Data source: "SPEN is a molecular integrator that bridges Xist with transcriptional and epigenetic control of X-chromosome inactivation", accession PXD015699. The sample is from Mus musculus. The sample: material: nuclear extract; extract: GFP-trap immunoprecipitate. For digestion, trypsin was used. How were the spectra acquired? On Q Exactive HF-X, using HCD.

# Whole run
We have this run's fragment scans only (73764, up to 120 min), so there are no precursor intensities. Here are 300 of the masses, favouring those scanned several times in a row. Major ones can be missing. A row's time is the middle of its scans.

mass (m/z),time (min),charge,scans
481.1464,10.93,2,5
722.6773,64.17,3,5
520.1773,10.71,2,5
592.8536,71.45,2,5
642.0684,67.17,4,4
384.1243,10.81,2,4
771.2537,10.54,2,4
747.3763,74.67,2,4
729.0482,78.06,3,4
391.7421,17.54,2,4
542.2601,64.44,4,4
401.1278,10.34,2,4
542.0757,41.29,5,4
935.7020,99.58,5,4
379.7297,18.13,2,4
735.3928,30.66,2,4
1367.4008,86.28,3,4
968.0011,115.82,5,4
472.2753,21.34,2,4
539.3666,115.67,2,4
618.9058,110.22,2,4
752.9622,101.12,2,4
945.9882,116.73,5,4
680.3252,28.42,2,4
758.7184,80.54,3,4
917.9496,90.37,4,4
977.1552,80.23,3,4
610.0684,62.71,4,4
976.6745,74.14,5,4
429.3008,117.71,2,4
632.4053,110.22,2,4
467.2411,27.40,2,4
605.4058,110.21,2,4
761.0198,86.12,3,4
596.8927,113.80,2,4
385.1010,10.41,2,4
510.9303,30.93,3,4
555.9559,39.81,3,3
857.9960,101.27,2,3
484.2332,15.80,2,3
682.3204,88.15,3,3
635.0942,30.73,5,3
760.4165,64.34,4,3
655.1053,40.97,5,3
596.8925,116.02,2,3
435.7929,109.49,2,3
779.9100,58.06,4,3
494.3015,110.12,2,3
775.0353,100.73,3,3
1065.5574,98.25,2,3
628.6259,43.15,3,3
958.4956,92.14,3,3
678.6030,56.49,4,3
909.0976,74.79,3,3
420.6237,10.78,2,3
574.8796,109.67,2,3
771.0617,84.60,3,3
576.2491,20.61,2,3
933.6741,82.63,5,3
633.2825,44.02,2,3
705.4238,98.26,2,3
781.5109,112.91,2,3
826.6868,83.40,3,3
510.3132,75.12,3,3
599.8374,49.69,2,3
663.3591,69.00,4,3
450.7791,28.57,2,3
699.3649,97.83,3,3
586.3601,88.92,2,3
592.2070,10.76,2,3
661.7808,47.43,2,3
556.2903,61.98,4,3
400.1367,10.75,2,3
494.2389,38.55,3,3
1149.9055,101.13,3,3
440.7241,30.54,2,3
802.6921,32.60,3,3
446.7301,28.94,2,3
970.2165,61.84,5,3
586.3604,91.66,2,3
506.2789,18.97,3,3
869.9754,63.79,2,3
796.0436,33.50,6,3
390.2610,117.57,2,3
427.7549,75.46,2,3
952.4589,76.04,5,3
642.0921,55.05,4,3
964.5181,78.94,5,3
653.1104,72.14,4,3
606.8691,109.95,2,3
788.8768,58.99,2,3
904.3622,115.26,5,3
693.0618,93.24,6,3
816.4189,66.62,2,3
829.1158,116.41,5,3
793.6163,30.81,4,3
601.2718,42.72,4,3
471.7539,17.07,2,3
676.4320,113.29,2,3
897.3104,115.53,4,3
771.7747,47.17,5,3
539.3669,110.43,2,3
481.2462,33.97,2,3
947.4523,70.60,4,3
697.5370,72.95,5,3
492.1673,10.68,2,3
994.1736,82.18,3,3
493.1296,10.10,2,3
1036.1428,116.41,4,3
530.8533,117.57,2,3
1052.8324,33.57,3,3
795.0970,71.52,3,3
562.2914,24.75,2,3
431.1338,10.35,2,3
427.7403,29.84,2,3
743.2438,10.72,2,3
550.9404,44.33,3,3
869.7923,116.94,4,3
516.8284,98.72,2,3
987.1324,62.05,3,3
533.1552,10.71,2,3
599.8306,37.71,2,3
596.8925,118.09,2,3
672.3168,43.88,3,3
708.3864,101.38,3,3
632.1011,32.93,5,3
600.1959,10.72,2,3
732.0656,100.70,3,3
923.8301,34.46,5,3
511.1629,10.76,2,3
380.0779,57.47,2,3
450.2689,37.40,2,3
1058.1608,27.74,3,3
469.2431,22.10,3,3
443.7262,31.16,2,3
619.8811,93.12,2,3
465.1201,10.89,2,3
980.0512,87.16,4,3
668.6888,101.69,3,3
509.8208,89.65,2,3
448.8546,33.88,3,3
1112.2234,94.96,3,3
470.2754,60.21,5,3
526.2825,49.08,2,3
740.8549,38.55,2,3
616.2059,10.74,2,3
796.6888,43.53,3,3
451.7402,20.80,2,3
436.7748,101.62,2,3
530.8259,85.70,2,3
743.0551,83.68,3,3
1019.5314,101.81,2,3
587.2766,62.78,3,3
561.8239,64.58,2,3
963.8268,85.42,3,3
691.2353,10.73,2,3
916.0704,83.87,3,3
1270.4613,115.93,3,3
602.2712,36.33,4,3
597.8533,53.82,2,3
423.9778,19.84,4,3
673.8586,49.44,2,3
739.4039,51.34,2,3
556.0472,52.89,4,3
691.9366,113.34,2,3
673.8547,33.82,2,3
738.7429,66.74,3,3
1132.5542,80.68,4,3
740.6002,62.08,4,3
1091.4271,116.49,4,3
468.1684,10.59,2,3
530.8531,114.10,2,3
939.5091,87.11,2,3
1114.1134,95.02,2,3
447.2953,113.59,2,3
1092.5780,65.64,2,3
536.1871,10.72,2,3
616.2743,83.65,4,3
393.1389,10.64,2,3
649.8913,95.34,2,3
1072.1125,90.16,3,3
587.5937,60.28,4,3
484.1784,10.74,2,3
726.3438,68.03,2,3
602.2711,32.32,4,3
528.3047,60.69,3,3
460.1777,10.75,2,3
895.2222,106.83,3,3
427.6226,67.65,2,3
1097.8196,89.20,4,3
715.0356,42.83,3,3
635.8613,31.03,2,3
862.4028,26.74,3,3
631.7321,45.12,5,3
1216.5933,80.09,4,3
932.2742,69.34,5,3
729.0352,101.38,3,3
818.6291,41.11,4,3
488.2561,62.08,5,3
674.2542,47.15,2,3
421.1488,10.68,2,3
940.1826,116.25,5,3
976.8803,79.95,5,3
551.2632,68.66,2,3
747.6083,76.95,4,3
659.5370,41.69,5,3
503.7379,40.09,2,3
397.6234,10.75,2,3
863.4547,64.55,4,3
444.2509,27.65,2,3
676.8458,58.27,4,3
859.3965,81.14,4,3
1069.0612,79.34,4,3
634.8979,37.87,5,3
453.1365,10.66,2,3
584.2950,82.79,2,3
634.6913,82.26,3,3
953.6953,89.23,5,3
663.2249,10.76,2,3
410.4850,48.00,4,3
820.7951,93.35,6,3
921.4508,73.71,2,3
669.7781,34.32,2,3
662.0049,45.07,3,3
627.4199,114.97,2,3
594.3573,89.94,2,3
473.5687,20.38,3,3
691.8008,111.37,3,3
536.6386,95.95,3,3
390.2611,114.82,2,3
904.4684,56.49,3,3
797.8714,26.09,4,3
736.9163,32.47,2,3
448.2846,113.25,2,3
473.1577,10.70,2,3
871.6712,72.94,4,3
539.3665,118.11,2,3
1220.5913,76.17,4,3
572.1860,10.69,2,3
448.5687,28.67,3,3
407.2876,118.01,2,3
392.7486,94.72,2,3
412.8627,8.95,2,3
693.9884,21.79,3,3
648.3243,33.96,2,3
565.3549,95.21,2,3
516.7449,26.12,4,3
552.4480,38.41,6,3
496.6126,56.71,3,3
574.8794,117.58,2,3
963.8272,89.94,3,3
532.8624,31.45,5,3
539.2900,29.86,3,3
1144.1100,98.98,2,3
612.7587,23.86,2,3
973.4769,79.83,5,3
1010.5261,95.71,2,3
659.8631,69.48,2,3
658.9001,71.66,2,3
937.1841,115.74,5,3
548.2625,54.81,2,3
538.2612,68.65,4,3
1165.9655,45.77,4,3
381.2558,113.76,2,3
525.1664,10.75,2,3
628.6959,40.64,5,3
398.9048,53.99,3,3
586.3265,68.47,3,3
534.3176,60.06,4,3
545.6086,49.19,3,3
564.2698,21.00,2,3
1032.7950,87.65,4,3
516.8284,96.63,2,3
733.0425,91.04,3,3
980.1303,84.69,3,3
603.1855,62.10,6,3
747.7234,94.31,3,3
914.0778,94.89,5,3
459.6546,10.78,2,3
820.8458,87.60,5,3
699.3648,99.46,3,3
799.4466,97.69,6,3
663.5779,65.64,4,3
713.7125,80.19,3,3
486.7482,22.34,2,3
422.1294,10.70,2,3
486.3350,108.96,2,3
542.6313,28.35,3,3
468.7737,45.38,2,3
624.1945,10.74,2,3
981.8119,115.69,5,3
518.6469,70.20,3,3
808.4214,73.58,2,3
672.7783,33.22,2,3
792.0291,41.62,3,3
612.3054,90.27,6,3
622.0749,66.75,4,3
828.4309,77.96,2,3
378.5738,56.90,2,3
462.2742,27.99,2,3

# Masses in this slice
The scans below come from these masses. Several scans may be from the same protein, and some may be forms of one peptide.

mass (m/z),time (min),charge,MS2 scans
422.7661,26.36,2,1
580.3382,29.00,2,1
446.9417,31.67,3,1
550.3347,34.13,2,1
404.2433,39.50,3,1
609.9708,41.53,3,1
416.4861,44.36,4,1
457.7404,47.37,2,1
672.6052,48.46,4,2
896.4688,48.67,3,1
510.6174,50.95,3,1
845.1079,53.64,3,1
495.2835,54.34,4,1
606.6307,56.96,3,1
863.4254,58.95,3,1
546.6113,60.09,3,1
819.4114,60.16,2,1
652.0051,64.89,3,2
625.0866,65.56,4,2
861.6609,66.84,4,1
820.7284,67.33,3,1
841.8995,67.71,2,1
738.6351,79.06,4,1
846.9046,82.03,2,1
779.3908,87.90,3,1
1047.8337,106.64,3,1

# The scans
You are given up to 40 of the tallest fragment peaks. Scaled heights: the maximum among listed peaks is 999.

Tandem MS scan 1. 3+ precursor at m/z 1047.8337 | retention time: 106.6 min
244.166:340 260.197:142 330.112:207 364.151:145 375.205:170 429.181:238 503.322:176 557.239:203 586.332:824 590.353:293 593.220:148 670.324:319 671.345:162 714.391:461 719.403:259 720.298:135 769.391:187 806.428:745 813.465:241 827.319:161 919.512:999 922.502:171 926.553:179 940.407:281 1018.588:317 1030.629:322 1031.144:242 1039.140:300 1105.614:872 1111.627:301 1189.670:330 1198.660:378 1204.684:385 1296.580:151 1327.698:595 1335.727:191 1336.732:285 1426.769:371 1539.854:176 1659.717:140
ID: YDQDASFIAGDIFTDFMVSVISESGSVIK, 99%
Fragment assignments:
260.197	y2
364.151	int(FTD)
503.322	y5
590.353	y6
593.220	b5
719.403	y7
806.428	y8
827.319	b7
919.512	y9
940.407	b8
1018.588	y10
1105.614	y11
1204.684	y12
1296.580	b12
1335.727	y13
1336.732	y13 M+1
1659.717	b15

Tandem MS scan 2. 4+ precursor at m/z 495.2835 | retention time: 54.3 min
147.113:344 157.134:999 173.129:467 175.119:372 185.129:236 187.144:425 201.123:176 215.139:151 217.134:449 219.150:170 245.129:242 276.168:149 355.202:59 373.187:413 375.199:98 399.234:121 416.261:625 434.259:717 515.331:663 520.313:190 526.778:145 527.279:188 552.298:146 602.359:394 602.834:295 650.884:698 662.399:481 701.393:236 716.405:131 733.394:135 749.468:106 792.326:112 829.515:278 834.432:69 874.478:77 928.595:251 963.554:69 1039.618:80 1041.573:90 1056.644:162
ID: YKDVNITKPASVFVQLR, 90%
Fragment assignments:
175.119	y1
399.234	y3-NH3
416.261	y3
515.331	y4
662.399	y5
733.394	b6
834.432	b7
1041.573	b9-H2O

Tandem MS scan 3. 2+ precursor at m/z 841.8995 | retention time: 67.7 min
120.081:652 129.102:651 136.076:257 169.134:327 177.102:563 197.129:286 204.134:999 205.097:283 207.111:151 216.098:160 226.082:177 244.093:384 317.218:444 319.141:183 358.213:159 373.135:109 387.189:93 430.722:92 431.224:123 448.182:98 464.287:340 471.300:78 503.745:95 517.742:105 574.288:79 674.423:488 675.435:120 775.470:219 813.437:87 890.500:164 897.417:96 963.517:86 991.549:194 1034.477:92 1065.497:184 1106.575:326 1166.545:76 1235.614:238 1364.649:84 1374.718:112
ID: GFNEEDTDTPLFIGK, 99%
Fragment assignments:
120.081	imm F
129.102	y1-H2O
177.102	a2
204.134	y2
205.097	b2
216.098	int(NE-CO)
226.082	int(NE-H2O)
244.093	int(NE)
317.218	y3
319.141	b3
358.213	int(PLF)
373.135	int(NEE)
448.182	b4
464.287	y4
471.300	int(PLFI)
674.423	y6
775.470	y7
890.500	y8
991.549	y9
1106.575	y10
1235.614	y11
1364.649	y12

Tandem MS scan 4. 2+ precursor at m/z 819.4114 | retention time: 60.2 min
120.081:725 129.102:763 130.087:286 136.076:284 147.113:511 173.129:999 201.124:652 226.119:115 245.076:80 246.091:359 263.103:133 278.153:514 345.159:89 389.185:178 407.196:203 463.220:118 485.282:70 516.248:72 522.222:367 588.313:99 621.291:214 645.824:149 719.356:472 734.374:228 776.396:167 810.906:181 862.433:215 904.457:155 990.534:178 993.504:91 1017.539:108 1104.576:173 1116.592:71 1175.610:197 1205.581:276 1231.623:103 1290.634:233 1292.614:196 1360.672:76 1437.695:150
ID: SLFDANKQLVDEMK, 99%
Fragment assignments:
120.081	imm F
129.102	y1-H2O
130.087	y1-NH3
147.113	y1
173.129	a2
201.124	b2
245.076	int(DE)
263.103	int(FD)
278.153	y2
389.185	y3-H2O
407.196	y3
463.220	b4
516.248	b5-H2O
522.222	y4
588.313	y10++
621.291	y5
645.824	y11++
719.356	y12++
734.374	y6
776.396	b7
810.906	precursor-NH3++
862.433	y7
904.457	b8
990.534	y8
1017.539	b9
1104.576	y9
1116.592	b10
1175.610	y10
1231.623	b11
1290.634	y11
1360.672	b12
1437.695	y12

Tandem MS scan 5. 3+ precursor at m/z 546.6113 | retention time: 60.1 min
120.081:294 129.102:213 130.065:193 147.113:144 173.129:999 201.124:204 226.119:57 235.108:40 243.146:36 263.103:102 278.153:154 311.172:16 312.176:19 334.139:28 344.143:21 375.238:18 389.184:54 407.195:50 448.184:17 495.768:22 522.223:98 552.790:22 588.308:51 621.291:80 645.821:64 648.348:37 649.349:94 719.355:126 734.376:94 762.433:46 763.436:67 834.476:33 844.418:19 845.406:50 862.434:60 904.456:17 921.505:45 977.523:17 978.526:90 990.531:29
The same neutral mass as scan 4, in a different charge state and at about the same time. The peaks in common include that scan's y4, y5, y6, y7, y8, y10++, y11++ and y12++.
ID: SLFDANKQLVDEMK, 99%
Fragment assignments:
120.081	imm F
129.102	y1-H2O
147.113	y1
173.129	a2
201.124	b2
235.108	int(FD-CO)
243.146	int(NK)
263.103	int(FD)
278.153	y2
334.139	int(FDA)
344.143	int(VDE)
389.184	y3-H2O
407.195	y3
448.184	int(FDAN)
495.768	y8++
522.223	y4
552.790	y9++
588.308	y10++
621.291	y5
645.821	y11++
719.355	y12++
734.376	y6
844.418	y7-H2O
845.406	y7-NH3
862.434	y7
904.456	b8
990.531	y8

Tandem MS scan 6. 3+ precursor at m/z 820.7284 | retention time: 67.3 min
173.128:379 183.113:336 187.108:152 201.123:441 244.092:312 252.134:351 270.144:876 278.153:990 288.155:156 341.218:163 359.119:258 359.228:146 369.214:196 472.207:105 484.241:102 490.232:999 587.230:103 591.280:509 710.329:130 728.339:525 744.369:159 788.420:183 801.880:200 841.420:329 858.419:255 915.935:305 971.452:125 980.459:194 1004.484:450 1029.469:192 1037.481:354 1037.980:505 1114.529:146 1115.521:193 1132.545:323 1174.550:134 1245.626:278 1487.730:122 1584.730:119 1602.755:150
ID: LSSVNEDLDNQLQYLHTPDMK, 99%
Fragment assignments:
173.128	a2
183.113	b2-H2O
187.108	int(SV)
201.123	b2
244.092	int(NE)
270.144	b3-H2O
278.153	y2
288.155	b3
359.119	int(NED)
369.214	b4-H2O
484.241	b5-NH3
490.232	y4
591.280	y5
710.329	y6-H2O
728.339	y6
744.369	y12++
801.880	y13++
841.420	y7
858.419	b8
915.935	y15++
971.452	y16-H2O++
980.459	y16++
1004.484	y8
1037.481	y17++
1037.980	y17++ M+1
1114.529	y9-H2O
1115.521	y9-NH3
1132.545	y9
1245.626	y10
1487.730	y12
1602.755	y13

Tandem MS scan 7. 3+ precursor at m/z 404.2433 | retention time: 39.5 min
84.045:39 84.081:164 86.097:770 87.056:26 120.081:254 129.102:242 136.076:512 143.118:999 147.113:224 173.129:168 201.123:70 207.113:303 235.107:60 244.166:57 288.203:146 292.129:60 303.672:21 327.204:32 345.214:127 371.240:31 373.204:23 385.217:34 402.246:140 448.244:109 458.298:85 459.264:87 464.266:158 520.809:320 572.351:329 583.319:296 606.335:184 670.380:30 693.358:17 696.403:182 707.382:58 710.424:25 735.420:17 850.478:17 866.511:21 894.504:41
ID: GIITRPDLPTK, 99%
Fragment assignments:
84.081	imm K-NH3
86.097	imm L/I
129.102	y1-H2O
143.118	a2
147.113	y1
327.204	y3-H2O
345.214	y3
371.240	int(ITR)
458.298	y4
464.266	y8++
520.809	y9++
670.380	y6
735.420	b7-H2O
866.511	b8

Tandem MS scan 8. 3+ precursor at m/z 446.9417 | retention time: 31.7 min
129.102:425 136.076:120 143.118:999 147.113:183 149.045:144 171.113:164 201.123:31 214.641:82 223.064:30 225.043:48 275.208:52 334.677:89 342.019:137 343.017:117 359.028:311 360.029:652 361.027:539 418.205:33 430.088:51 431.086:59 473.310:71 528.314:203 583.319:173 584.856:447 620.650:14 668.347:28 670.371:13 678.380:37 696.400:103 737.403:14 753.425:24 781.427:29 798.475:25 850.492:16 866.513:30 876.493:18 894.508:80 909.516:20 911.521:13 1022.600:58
Against scan 7, this peptide measures about 128.10 Da heavier. The peaks in common include scan 7's b8 and y1. Shifted by that mass, divided by the ion's charge: that scan's y3 to 473.310 (y4 here), y6 to 798.475 (y7 here), y8++ to 528.314 (y9++ here), y9++ to 584.856 (y10++ here).
ID: GIITRPDLPTKK, 99%
Fragment assignments:
129.102	y1-H2O
143.118	a2
147.113	y1
171.113	b2
275.208	y2
473.310	y4
528.314	y9++
584.856	y10++
753.425	b7
798.475	y7
866.513	b8

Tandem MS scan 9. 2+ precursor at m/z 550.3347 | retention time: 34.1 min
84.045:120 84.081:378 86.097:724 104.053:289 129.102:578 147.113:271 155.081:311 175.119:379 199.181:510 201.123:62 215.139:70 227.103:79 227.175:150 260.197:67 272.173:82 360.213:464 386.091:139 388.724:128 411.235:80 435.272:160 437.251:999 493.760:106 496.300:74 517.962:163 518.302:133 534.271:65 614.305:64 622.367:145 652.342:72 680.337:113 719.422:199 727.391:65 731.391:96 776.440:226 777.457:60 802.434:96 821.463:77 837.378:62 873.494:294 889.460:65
ID: LLPGPPHQLK, 99%
Fragment assignments:
84.045	imm Q-NH3
84.081	imm K-NH3
86.097	imm L/I
129.102	y1-H2O
147.113	y1
155.081	int(PG)
199.181	a2
227.175	b2
260.197	y2
360.213	y6++
388.724	y7++
437.251	y8++
614.305	int(PGPPHQ)
622.367	y5
719.422	y6
776.440	y7
873.494	y8

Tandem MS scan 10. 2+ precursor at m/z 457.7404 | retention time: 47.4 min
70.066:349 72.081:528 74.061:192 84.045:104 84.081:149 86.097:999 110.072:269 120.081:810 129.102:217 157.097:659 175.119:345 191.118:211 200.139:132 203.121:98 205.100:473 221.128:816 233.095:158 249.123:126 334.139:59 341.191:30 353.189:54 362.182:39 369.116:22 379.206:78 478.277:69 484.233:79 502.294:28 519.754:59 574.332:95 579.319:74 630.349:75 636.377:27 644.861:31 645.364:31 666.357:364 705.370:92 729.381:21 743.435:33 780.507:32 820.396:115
ID: TFSTVFGR, 99%
Fragment assignments:
72.081	imm V
74.061	a1
120.081	imm F
175.119	y1
221.128	a2
249.123	b2
362.182	y3-NH3
379.206	y3
478.277	y4
579.319	y5
666.357	y6

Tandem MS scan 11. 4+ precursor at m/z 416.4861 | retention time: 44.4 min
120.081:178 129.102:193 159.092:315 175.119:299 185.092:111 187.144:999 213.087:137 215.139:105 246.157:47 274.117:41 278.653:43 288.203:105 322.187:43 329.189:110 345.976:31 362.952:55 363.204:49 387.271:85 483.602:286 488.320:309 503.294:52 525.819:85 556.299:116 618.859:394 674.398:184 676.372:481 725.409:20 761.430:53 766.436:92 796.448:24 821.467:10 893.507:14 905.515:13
ID: TLPDWKRPLPHFR, 99%
Fragment assignments:
120.081	imm F
159.092	imm W
175.119	y1
185.092	int(PD-CO)
187.144	a2
213.087	int(PD)
215.139	b2
278.653	y4++
322.187	y2
362.952	y11++++
363.204	y11++++ M+1
483.602	y11+++
525.819	y8++
556.299	y4
618.859	y9++
676.372	y10++
766.436	y6
905.515	y7-NH3

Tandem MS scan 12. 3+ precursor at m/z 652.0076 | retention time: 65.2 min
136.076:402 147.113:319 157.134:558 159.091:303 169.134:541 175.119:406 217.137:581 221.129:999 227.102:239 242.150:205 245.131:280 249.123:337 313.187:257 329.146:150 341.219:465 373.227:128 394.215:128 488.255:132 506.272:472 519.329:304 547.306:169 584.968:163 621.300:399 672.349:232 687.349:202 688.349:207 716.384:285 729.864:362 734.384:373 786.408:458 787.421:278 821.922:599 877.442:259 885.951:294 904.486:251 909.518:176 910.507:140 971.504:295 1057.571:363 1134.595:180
ID: EGKPEKFSFGLLDSPFR, 90%
Fragment assignments:
175.119	y1
506.272	y4
621.300	y5
734.384	y6
904.486	y8

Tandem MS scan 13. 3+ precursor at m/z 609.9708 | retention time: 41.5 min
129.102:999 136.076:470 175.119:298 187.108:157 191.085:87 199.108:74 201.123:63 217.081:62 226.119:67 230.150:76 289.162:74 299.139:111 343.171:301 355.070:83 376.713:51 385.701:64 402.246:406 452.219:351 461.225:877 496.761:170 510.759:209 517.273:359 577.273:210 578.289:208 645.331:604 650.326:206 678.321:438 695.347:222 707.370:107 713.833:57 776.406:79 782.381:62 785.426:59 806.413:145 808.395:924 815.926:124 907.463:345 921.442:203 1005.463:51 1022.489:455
ID: RADFSTKDVYQDLNR, 75%
Fragment assignments:
136.076	imm Y
175.119	y1
230.150	int(TK)
289.162	y2
343.171	b3
402.246	y3
452.219	b8-H2O++
461.225	b8++
510.759	b9++
517.273	y4
577.273	b5
645.331	y5
650.326	a6
678.321	b6
713.833	b12++
806.413	b7
808.395	y6
907.463	y7
921.442	b8
1005.463	y8-NH3
1022.489	y8

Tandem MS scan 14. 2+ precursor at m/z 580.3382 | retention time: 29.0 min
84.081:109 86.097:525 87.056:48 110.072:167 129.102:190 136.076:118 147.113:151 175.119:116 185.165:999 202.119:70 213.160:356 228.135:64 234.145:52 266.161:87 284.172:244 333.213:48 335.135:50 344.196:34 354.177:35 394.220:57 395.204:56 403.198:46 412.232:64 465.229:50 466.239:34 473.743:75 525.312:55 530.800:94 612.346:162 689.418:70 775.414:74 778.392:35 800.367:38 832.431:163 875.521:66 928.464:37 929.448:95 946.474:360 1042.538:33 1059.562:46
ID: VGQSVLKDVSK, 99%
Fragment assignments:
84.081	imm K-NH3
86.097	imm L/I
129.102	a2
147.113	y1
234.145	y2
333.213	y3
354.177	b4-H2O
530.800	y10++
689.418	y6
875.521	y8
Probable co-eluting peptide: VLNGYSLQHK, charge 2, m/z 579.82; its peaks: b2 213.160, y2 284.172, y3 412.232, y4 525.312, y5 612.346, y6 775.414, y7 832.431, y8 946.474, y9 1059.562

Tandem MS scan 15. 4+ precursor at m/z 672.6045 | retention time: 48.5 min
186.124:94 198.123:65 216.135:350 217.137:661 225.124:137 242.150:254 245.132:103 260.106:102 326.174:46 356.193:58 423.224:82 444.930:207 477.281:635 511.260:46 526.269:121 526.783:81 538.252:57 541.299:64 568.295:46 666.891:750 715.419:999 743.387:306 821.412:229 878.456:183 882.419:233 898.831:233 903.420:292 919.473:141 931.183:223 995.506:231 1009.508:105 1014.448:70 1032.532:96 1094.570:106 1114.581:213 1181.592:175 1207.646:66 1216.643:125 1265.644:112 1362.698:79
ID: MISKPIDSKDVHELVLSKEDFEK, 90%
Fragment assignments:
217.137	a2
245.132	b2
326.174	int(PID)
423.224	y3
538.252	y4
541.299	int(PIDSK)
743.387	y19+++
882.419	y7
995.506	y8
1009.508	y17++
1094.570	y9
1114.581	y19++
1207.646	y10

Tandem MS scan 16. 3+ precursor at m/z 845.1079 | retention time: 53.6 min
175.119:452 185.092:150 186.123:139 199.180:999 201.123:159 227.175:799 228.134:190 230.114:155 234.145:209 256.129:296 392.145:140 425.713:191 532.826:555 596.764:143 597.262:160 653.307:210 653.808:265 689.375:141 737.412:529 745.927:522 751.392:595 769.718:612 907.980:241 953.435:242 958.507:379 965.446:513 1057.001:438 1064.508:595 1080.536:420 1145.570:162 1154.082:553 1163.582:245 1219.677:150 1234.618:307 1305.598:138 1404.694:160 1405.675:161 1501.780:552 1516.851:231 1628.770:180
ID: LLFDETQGKPAVAVVDNGRGMTSK, 90%
Fragment assignments:
186.123	int(GK)
199.180	a2
227.175	b2
230.114	int(TQ)
234.145	y2
392.145	int(FDE)
425.713	y8++
751.392	y15++
769.718	y22+++
907.980	y18++
958.507	y19++
965.446	y9
1064.508	y10
1080.536	y21++
1145.570	y11-H2O
1154.082	y22++
1163.582	y11
1234.618	y12
1501.780	y15

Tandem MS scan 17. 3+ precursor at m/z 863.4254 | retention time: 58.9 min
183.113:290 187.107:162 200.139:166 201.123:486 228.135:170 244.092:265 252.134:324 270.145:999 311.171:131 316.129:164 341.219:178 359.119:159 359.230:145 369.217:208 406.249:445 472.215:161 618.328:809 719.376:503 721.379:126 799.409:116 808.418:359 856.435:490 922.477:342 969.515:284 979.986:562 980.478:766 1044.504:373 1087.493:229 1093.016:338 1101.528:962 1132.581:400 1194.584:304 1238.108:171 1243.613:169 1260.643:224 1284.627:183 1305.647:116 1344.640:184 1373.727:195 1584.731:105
Relative to scan 6, this peptide measures about 128.09 Da heavier. Shared peaks include scan 6's b2. Shifted by that mass: scan 6's y2 to 406.249 (y3 here), y4 to 618.328 (y5 here), y5 to 719.376 (y6 here), y6 to 856.435 (y7 here), y7 to 969.515 (y8 here).
ID: LSSVNEDLDNQLQYLHTPDMKK, 99%
Fragment assignments:
183.113	b2-H2O
187.107	int(SV)
201.123	b2
244.092	int(NE)
252.134	y4-H2O++
270.145	b3-H2O
359.119	int(NED)
369.217	b4-H2O
406.249	y3
618.328	y5
719.376	y6
799.409	y13-H2O++
808.418	y13++
856.435	y7
922.477	y15++
969.515	y8
979.986	y16++
1044.504	y17++
1087.493	b10
1093.016	y18-NH3++
1101.528	y18++
1132.581	y9
1194.584	y20++
1243.613	y10-NH3
1260.643	y10
1373.727	y11

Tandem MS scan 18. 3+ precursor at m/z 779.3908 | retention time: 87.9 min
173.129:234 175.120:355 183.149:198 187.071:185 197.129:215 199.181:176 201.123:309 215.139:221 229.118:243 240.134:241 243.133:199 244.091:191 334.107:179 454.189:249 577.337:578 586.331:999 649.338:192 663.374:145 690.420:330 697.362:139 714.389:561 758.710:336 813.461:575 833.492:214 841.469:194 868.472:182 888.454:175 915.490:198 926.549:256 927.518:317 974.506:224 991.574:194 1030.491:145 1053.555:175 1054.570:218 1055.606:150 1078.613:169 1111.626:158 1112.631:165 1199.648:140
ID: LDIGSYESEYTSSTLLPYGIK, 90%
Fragment assignments:
201.123	a2
229.118	b2
577.337	y5
690.420	y6
991.574	y9
1078.613	y10

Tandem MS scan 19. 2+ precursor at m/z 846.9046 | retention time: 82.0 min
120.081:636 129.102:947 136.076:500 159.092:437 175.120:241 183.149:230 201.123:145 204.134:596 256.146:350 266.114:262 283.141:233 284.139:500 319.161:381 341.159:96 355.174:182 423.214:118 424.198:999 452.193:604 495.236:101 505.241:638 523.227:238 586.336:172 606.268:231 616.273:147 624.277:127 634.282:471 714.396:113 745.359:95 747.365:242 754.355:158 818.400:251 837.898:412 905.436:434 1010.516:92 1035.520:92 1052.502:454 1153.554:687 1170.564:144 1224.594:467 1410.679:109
ID: QGPWATFSAIEWDGK, 99%
Fragment assignments:
120.081	imm F
129.102	y1-H2O
159.092	imm W
204.134	y2
256.146	int(PW-CO)
266.114	b3-NH3
283.141	b3
284.139	int(PW)
319.161	y3
341.159	int(GPW)
355.174	int(PWA)
452.193	b4-NH3
505.241	y4
523.227	b5-NH3
616.273	y5-H2O
624.277	b6-NH3
634.282	y5
745.359	y13-H2O++
747.365	y6
754.355	y13++
818.400	y7
837.898	precursor-H2O++
905.436	y8
1052.502	y9
1153.554	y10
1170.564	b11-H2O
1224.594	y11
1410.679	y12

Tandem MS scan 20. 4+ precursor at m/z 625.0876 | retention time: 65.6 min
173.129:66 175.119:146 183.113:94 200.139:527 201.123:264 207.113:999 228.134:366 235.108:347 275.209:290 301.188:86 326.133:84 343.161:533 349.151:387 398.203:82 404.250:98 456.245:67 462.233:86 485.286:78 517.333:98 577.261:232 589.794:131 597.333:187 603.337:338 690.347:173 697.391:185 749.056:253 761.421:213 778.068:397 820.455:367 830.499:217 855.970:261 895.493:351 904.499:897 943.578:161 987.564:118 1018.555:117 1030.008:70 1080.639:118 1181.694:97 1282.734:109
ID: AYNIDIPATQQTTHIEALLEKK, 99%
Fragment assignments:
200.139	int(NI-CO)
207.113	a2
228.134	int(NI)
235.108	b2
275.209	y2
343.161	int(NID)
349.151	b3
398.203	int(PATQ)
404.250	y3
456.245	int(NIDI)
462.233	b4
517.333	y4
577.261	b5
603.337	y16+++
690.347	b6
697.391	y12-NH3++
761.421	y13-NH3++
820.455	y14++
830.499	y7
855.970	y15++
895.493	y16-H2O++
904.499	y16++
943.578	y8
1018.555	y18++
1080.639	y9
1181.694	y10
1282.734	y11

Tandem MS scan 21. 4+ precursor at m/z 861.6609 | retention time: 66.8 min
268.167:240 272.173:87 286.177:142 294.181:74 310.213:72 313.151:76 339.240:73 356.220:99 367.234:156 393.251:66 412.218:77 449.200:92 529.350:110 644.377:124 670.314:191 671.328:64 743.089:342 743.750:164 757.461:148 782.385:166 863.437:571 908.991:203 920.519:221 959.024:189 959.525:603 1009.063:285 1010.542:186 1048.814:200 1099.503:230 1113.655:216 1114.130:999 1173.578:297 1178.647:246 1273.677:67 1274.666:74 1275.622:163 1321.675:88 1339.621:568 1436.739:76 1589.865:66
ID: KVGEEQGQENPPDHDPIHDQSWYLDQILR, 90%
Fragment assignments:
268.167	b3-NH3
529.350	y4
644.377	y5
671.328	b6
757.461	y6
782.385	y19+++
920.519	y7
1099.503	b10
1275.622	b12-H2O
1321.675	y10
1436.739	y11

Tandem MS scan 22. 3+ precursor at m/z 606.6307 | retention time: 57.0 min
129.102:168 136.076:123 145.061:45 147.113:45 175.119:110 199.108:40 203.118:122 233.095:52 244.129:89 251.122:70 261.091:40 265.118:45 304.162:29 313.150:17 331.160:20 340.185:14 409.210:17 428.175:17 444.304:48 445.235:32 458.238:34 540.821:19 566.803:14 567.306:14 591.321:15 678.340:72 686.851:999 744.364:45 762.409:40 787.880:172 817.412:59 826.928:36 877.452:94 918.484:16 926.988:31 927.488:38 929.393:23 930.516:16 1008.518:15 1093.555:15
ID: SGVSDPGSLESGWDRLR, 90%
Fragment assignments:
145.061	b2
175.119	y1
244.129	b3
313.150	b4-H2O
331.160	b4
428.175	b5-H2O
444.304	y3
445.235	y7++
678.340	y12-NH3++
686.851	y12++
744.364	y13++
787.880	y14++

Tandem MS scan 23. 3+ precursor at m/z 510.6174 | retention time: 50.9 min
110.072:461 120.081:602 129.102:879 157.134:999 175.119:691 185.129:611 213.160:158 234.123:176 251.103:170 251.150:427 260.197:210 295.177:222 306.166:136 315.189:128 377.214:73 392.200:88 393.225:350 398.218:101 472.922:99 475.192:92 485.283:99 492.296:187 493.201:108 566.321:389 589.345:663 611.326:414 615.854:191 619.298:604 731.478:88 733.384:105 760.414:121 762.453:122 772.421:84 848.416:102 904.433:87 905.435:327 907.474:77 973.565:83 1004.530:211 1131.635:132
ID: LHFKPFGNPVFAR, 99%
Fragment assignments:
110.072	imm H
120.081	imm F
175.119	y1
251.150	b2
295.177	y5++
393.225	y3
398.218	b3
472.922	y12+++
492.296	y4
589.345	y5
760.414	y7
907.474	y8
1004.530	y9

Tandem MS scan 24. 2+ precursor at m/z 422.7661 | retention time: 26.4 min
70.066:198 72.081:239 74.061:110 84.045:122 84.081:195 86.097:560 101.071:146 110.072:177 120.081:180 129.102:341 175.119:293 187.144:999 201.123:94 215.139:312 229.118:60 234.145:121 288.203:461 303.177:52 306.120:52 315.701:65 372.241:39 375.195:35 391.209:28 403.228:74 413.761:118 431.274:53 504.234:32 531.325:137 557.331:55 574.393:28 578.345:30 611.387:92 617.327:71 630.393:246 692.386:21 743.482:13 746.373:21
ID: TLVKDLR, 50%; else TIVKDIR, 50%
Fragment assignments (best match):
72.081	imm V
74.061	a1
84.081	imm K-NH3
86.097	imm L/I
175.119	y1
187.144	a2
201.123	int(DL-CO)
215.139	b2
229.118	int(DL)
288.203	y2
315.701	y5++
372.241	y6++
403.228	y3
413.761	precursor-H2O++
531.325	y4
557.331	b5
630.393	y5
743.482	y6

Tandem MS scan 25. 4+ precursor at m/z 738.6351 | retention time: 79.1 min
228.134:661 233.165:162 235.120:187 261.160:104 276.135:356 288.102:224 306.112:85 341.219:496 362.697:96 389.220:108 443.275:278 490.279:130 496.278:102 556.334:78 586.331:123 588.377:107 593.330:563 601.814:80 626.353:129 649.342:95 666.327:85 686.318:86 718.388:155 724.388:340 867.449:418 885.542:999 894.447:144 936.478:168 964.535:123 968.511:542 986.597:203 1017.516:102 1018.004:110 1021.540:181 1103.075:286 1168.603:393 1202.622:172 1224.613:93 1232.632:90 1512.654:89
ID: NLIFQMYDEGEREINITPSLAEKIK, 90%
Fragment assignments:
228.134	b2
233.165	int(IF-CO)
261.160	int(IF)
276.135	int(FQ)
341.219	b3
389.220	int(IFQ)
443.275	y8++
588.377	y5
626.353	int(PSLAEK)
885.542	y8
986.597	y9
1021.540	y18++
1103.075	y19++
1168.603	y20++
1232.632	y21++
Probable co-eluting peptide: MSSLPPLGLDPATAAAYYHPSYLAPHPFPHPAFR, charge 5, m/z 738.77; its peaks: b3 306.112, y4 490.279, y6 724.388, y8 968.511, y10 1202.622

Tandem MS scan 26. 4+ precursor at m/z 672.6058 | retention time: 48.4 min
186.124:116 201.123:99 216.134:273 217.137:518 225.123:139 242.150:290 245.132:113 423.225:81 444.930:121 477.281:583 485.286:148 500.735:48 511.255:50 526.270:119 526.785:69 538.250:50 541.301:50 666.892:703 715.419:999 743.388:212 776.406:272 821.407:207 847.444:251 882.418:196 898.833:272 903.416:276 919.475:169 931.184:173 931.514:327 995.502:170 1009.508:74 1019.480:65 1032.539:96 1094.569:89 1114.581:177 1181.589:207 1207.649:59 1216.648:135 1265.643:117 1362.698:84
Same precursor as scan 15 and at about the same time. The peaks in common include that scan's y4, y7, y8, y9, y10, y17++, y19++ and y19+++.
ID: MISKPIDSKDVHELVLSKEDFEK, 90%
Fragment assignments:
217.137	a2
245.132	b2
423.225	y3
538.250	y4
541.301	int(PIDSK)
743.388	y19+++
882.418	y7
995.502	y8
1009.508	y17++
1094.569	y9
1114.581	y19++
1207.649	y10

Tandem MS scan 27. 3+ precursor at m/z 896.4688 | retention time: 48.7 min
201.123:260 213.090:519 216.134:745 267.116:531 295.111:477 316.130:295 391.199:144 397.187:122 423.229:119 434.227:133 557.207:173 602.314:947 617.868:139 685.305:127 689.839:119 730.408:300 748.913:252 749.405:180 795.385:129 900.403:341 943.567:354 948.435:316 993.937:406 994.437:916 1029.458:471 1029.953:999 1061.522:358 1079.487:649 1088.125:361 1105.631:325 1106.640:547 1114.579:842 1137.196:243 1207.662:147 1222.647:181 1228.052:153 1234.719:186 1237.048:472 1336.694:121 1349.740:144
The same neutral mass as scan 15, at another charge and at about the same time. The peaks in common include scan 15's y3, y10 and y19++.
ID: MISKPIDSKDVHELVLSKEDFEK, 60%
Fragment assignments:
423.229	y3
795.385	y6
1114.579	y19++
1207.662	y10
1336.694	y11

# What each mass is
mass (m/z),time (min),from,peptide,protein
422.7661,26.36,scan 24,TLVKDLR (I or L uncertain),Smchd1 (or a close relative)
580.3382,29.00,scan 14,VGQSVLKDVSK,Kdm3b
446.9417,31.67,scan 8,GIITRPDLPTKK,Smchd1
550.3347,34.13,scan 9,LLPGPPHQLK,Smchd1
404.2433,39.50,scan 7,GIITRPDLPTK,Smchd1
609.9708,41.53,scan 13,RADFSTKDVYQDLNR (uncertain),-
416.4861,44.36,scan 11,TLPDWKRPLPHFR,Smchd1
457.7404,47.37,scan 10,TFSTVFGR,Kdm3b
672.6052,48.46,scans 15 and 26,MISKPIDSKDVHELVLSKEDFEK,Smchd1
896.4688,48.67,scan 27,MISKPIDSKDVHELVLSKEDFEK (uncertain),"Smchd1, if the peptide is right"
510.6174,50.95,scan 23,LHFKPFGNPVFAR,Smchd1
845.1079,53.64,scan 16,LLFDETQGKPAVAVVDNGRGMTSK,Smchd1
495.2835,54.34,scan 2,YKDVNITKPASVFVQLR,Nfkb1
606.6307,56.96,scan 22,SGVSDPGSLESGWDRLR,Timmdc1
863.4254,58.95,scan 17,LSSVNEDLDNQLQYLHTPDMKK,Smchd1
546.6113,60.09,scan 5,SLFDANKQLVDEMK,Smchd1
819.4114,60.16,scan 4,SLFDANKQLVDEMK,Smchd1
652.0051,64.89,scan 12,EGKPEKFSFGLLDSPFR,Smchd1
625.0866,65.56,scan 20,AYNIDIPATQQTTHIEALLEKK,Smchd1
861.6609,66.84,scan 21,KVGEEQGQENPPDHDPIHDQSWYLDQILR,Kdm3b
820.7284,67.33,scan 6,LSSVNEDLDNQLQYLHTPDMK,Smchd1
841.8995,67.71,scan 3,GFNEEDTDTPLFIGK,Smchd1
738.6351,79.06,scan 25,NLIFQMYDEGEREINITPSLAEKIK,Smchd1
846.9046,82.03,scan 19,QGPWATFSAIEWDGK,Smchd1
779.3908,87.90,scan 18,LDIGSYESEYTSSTLLPYGIK,Eomes
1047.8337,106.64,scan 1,YDQDASFIAGDIFTDFMVSVISESGSVIK,Smchd1

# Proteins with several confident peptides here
- Scans 1, 3, 4, 5, 6, 7, 8, 9, 11, 12, 15, 16, 17, 19, 20, 23, 24, 25 and 26: 17 peptides of Structural maintenance of chromosomes flexible hinge domain-containing protein 1 (Smchd1, Q6P5D8). These scans cover residues 169-192, 252-274, 581-607, 820-836, 922-931, 1069-1093, 1376-1404, 1513-1519, 1544-1558, 1643-1656, 1675-1696, 1784-1796, 1800-1812 and 1920-1941 of its 2007 residues. 1 of the peptides could also come from a close relative. Scan 27 may belong here too.
- Scans 10, 14 and 21: 3 peptides of Lysine-specific demethylase 3B (Kdm3b, Q6ZPY7). These scans cover residues 765-772, 878-888 and 1632-1660 of its 1762 residues.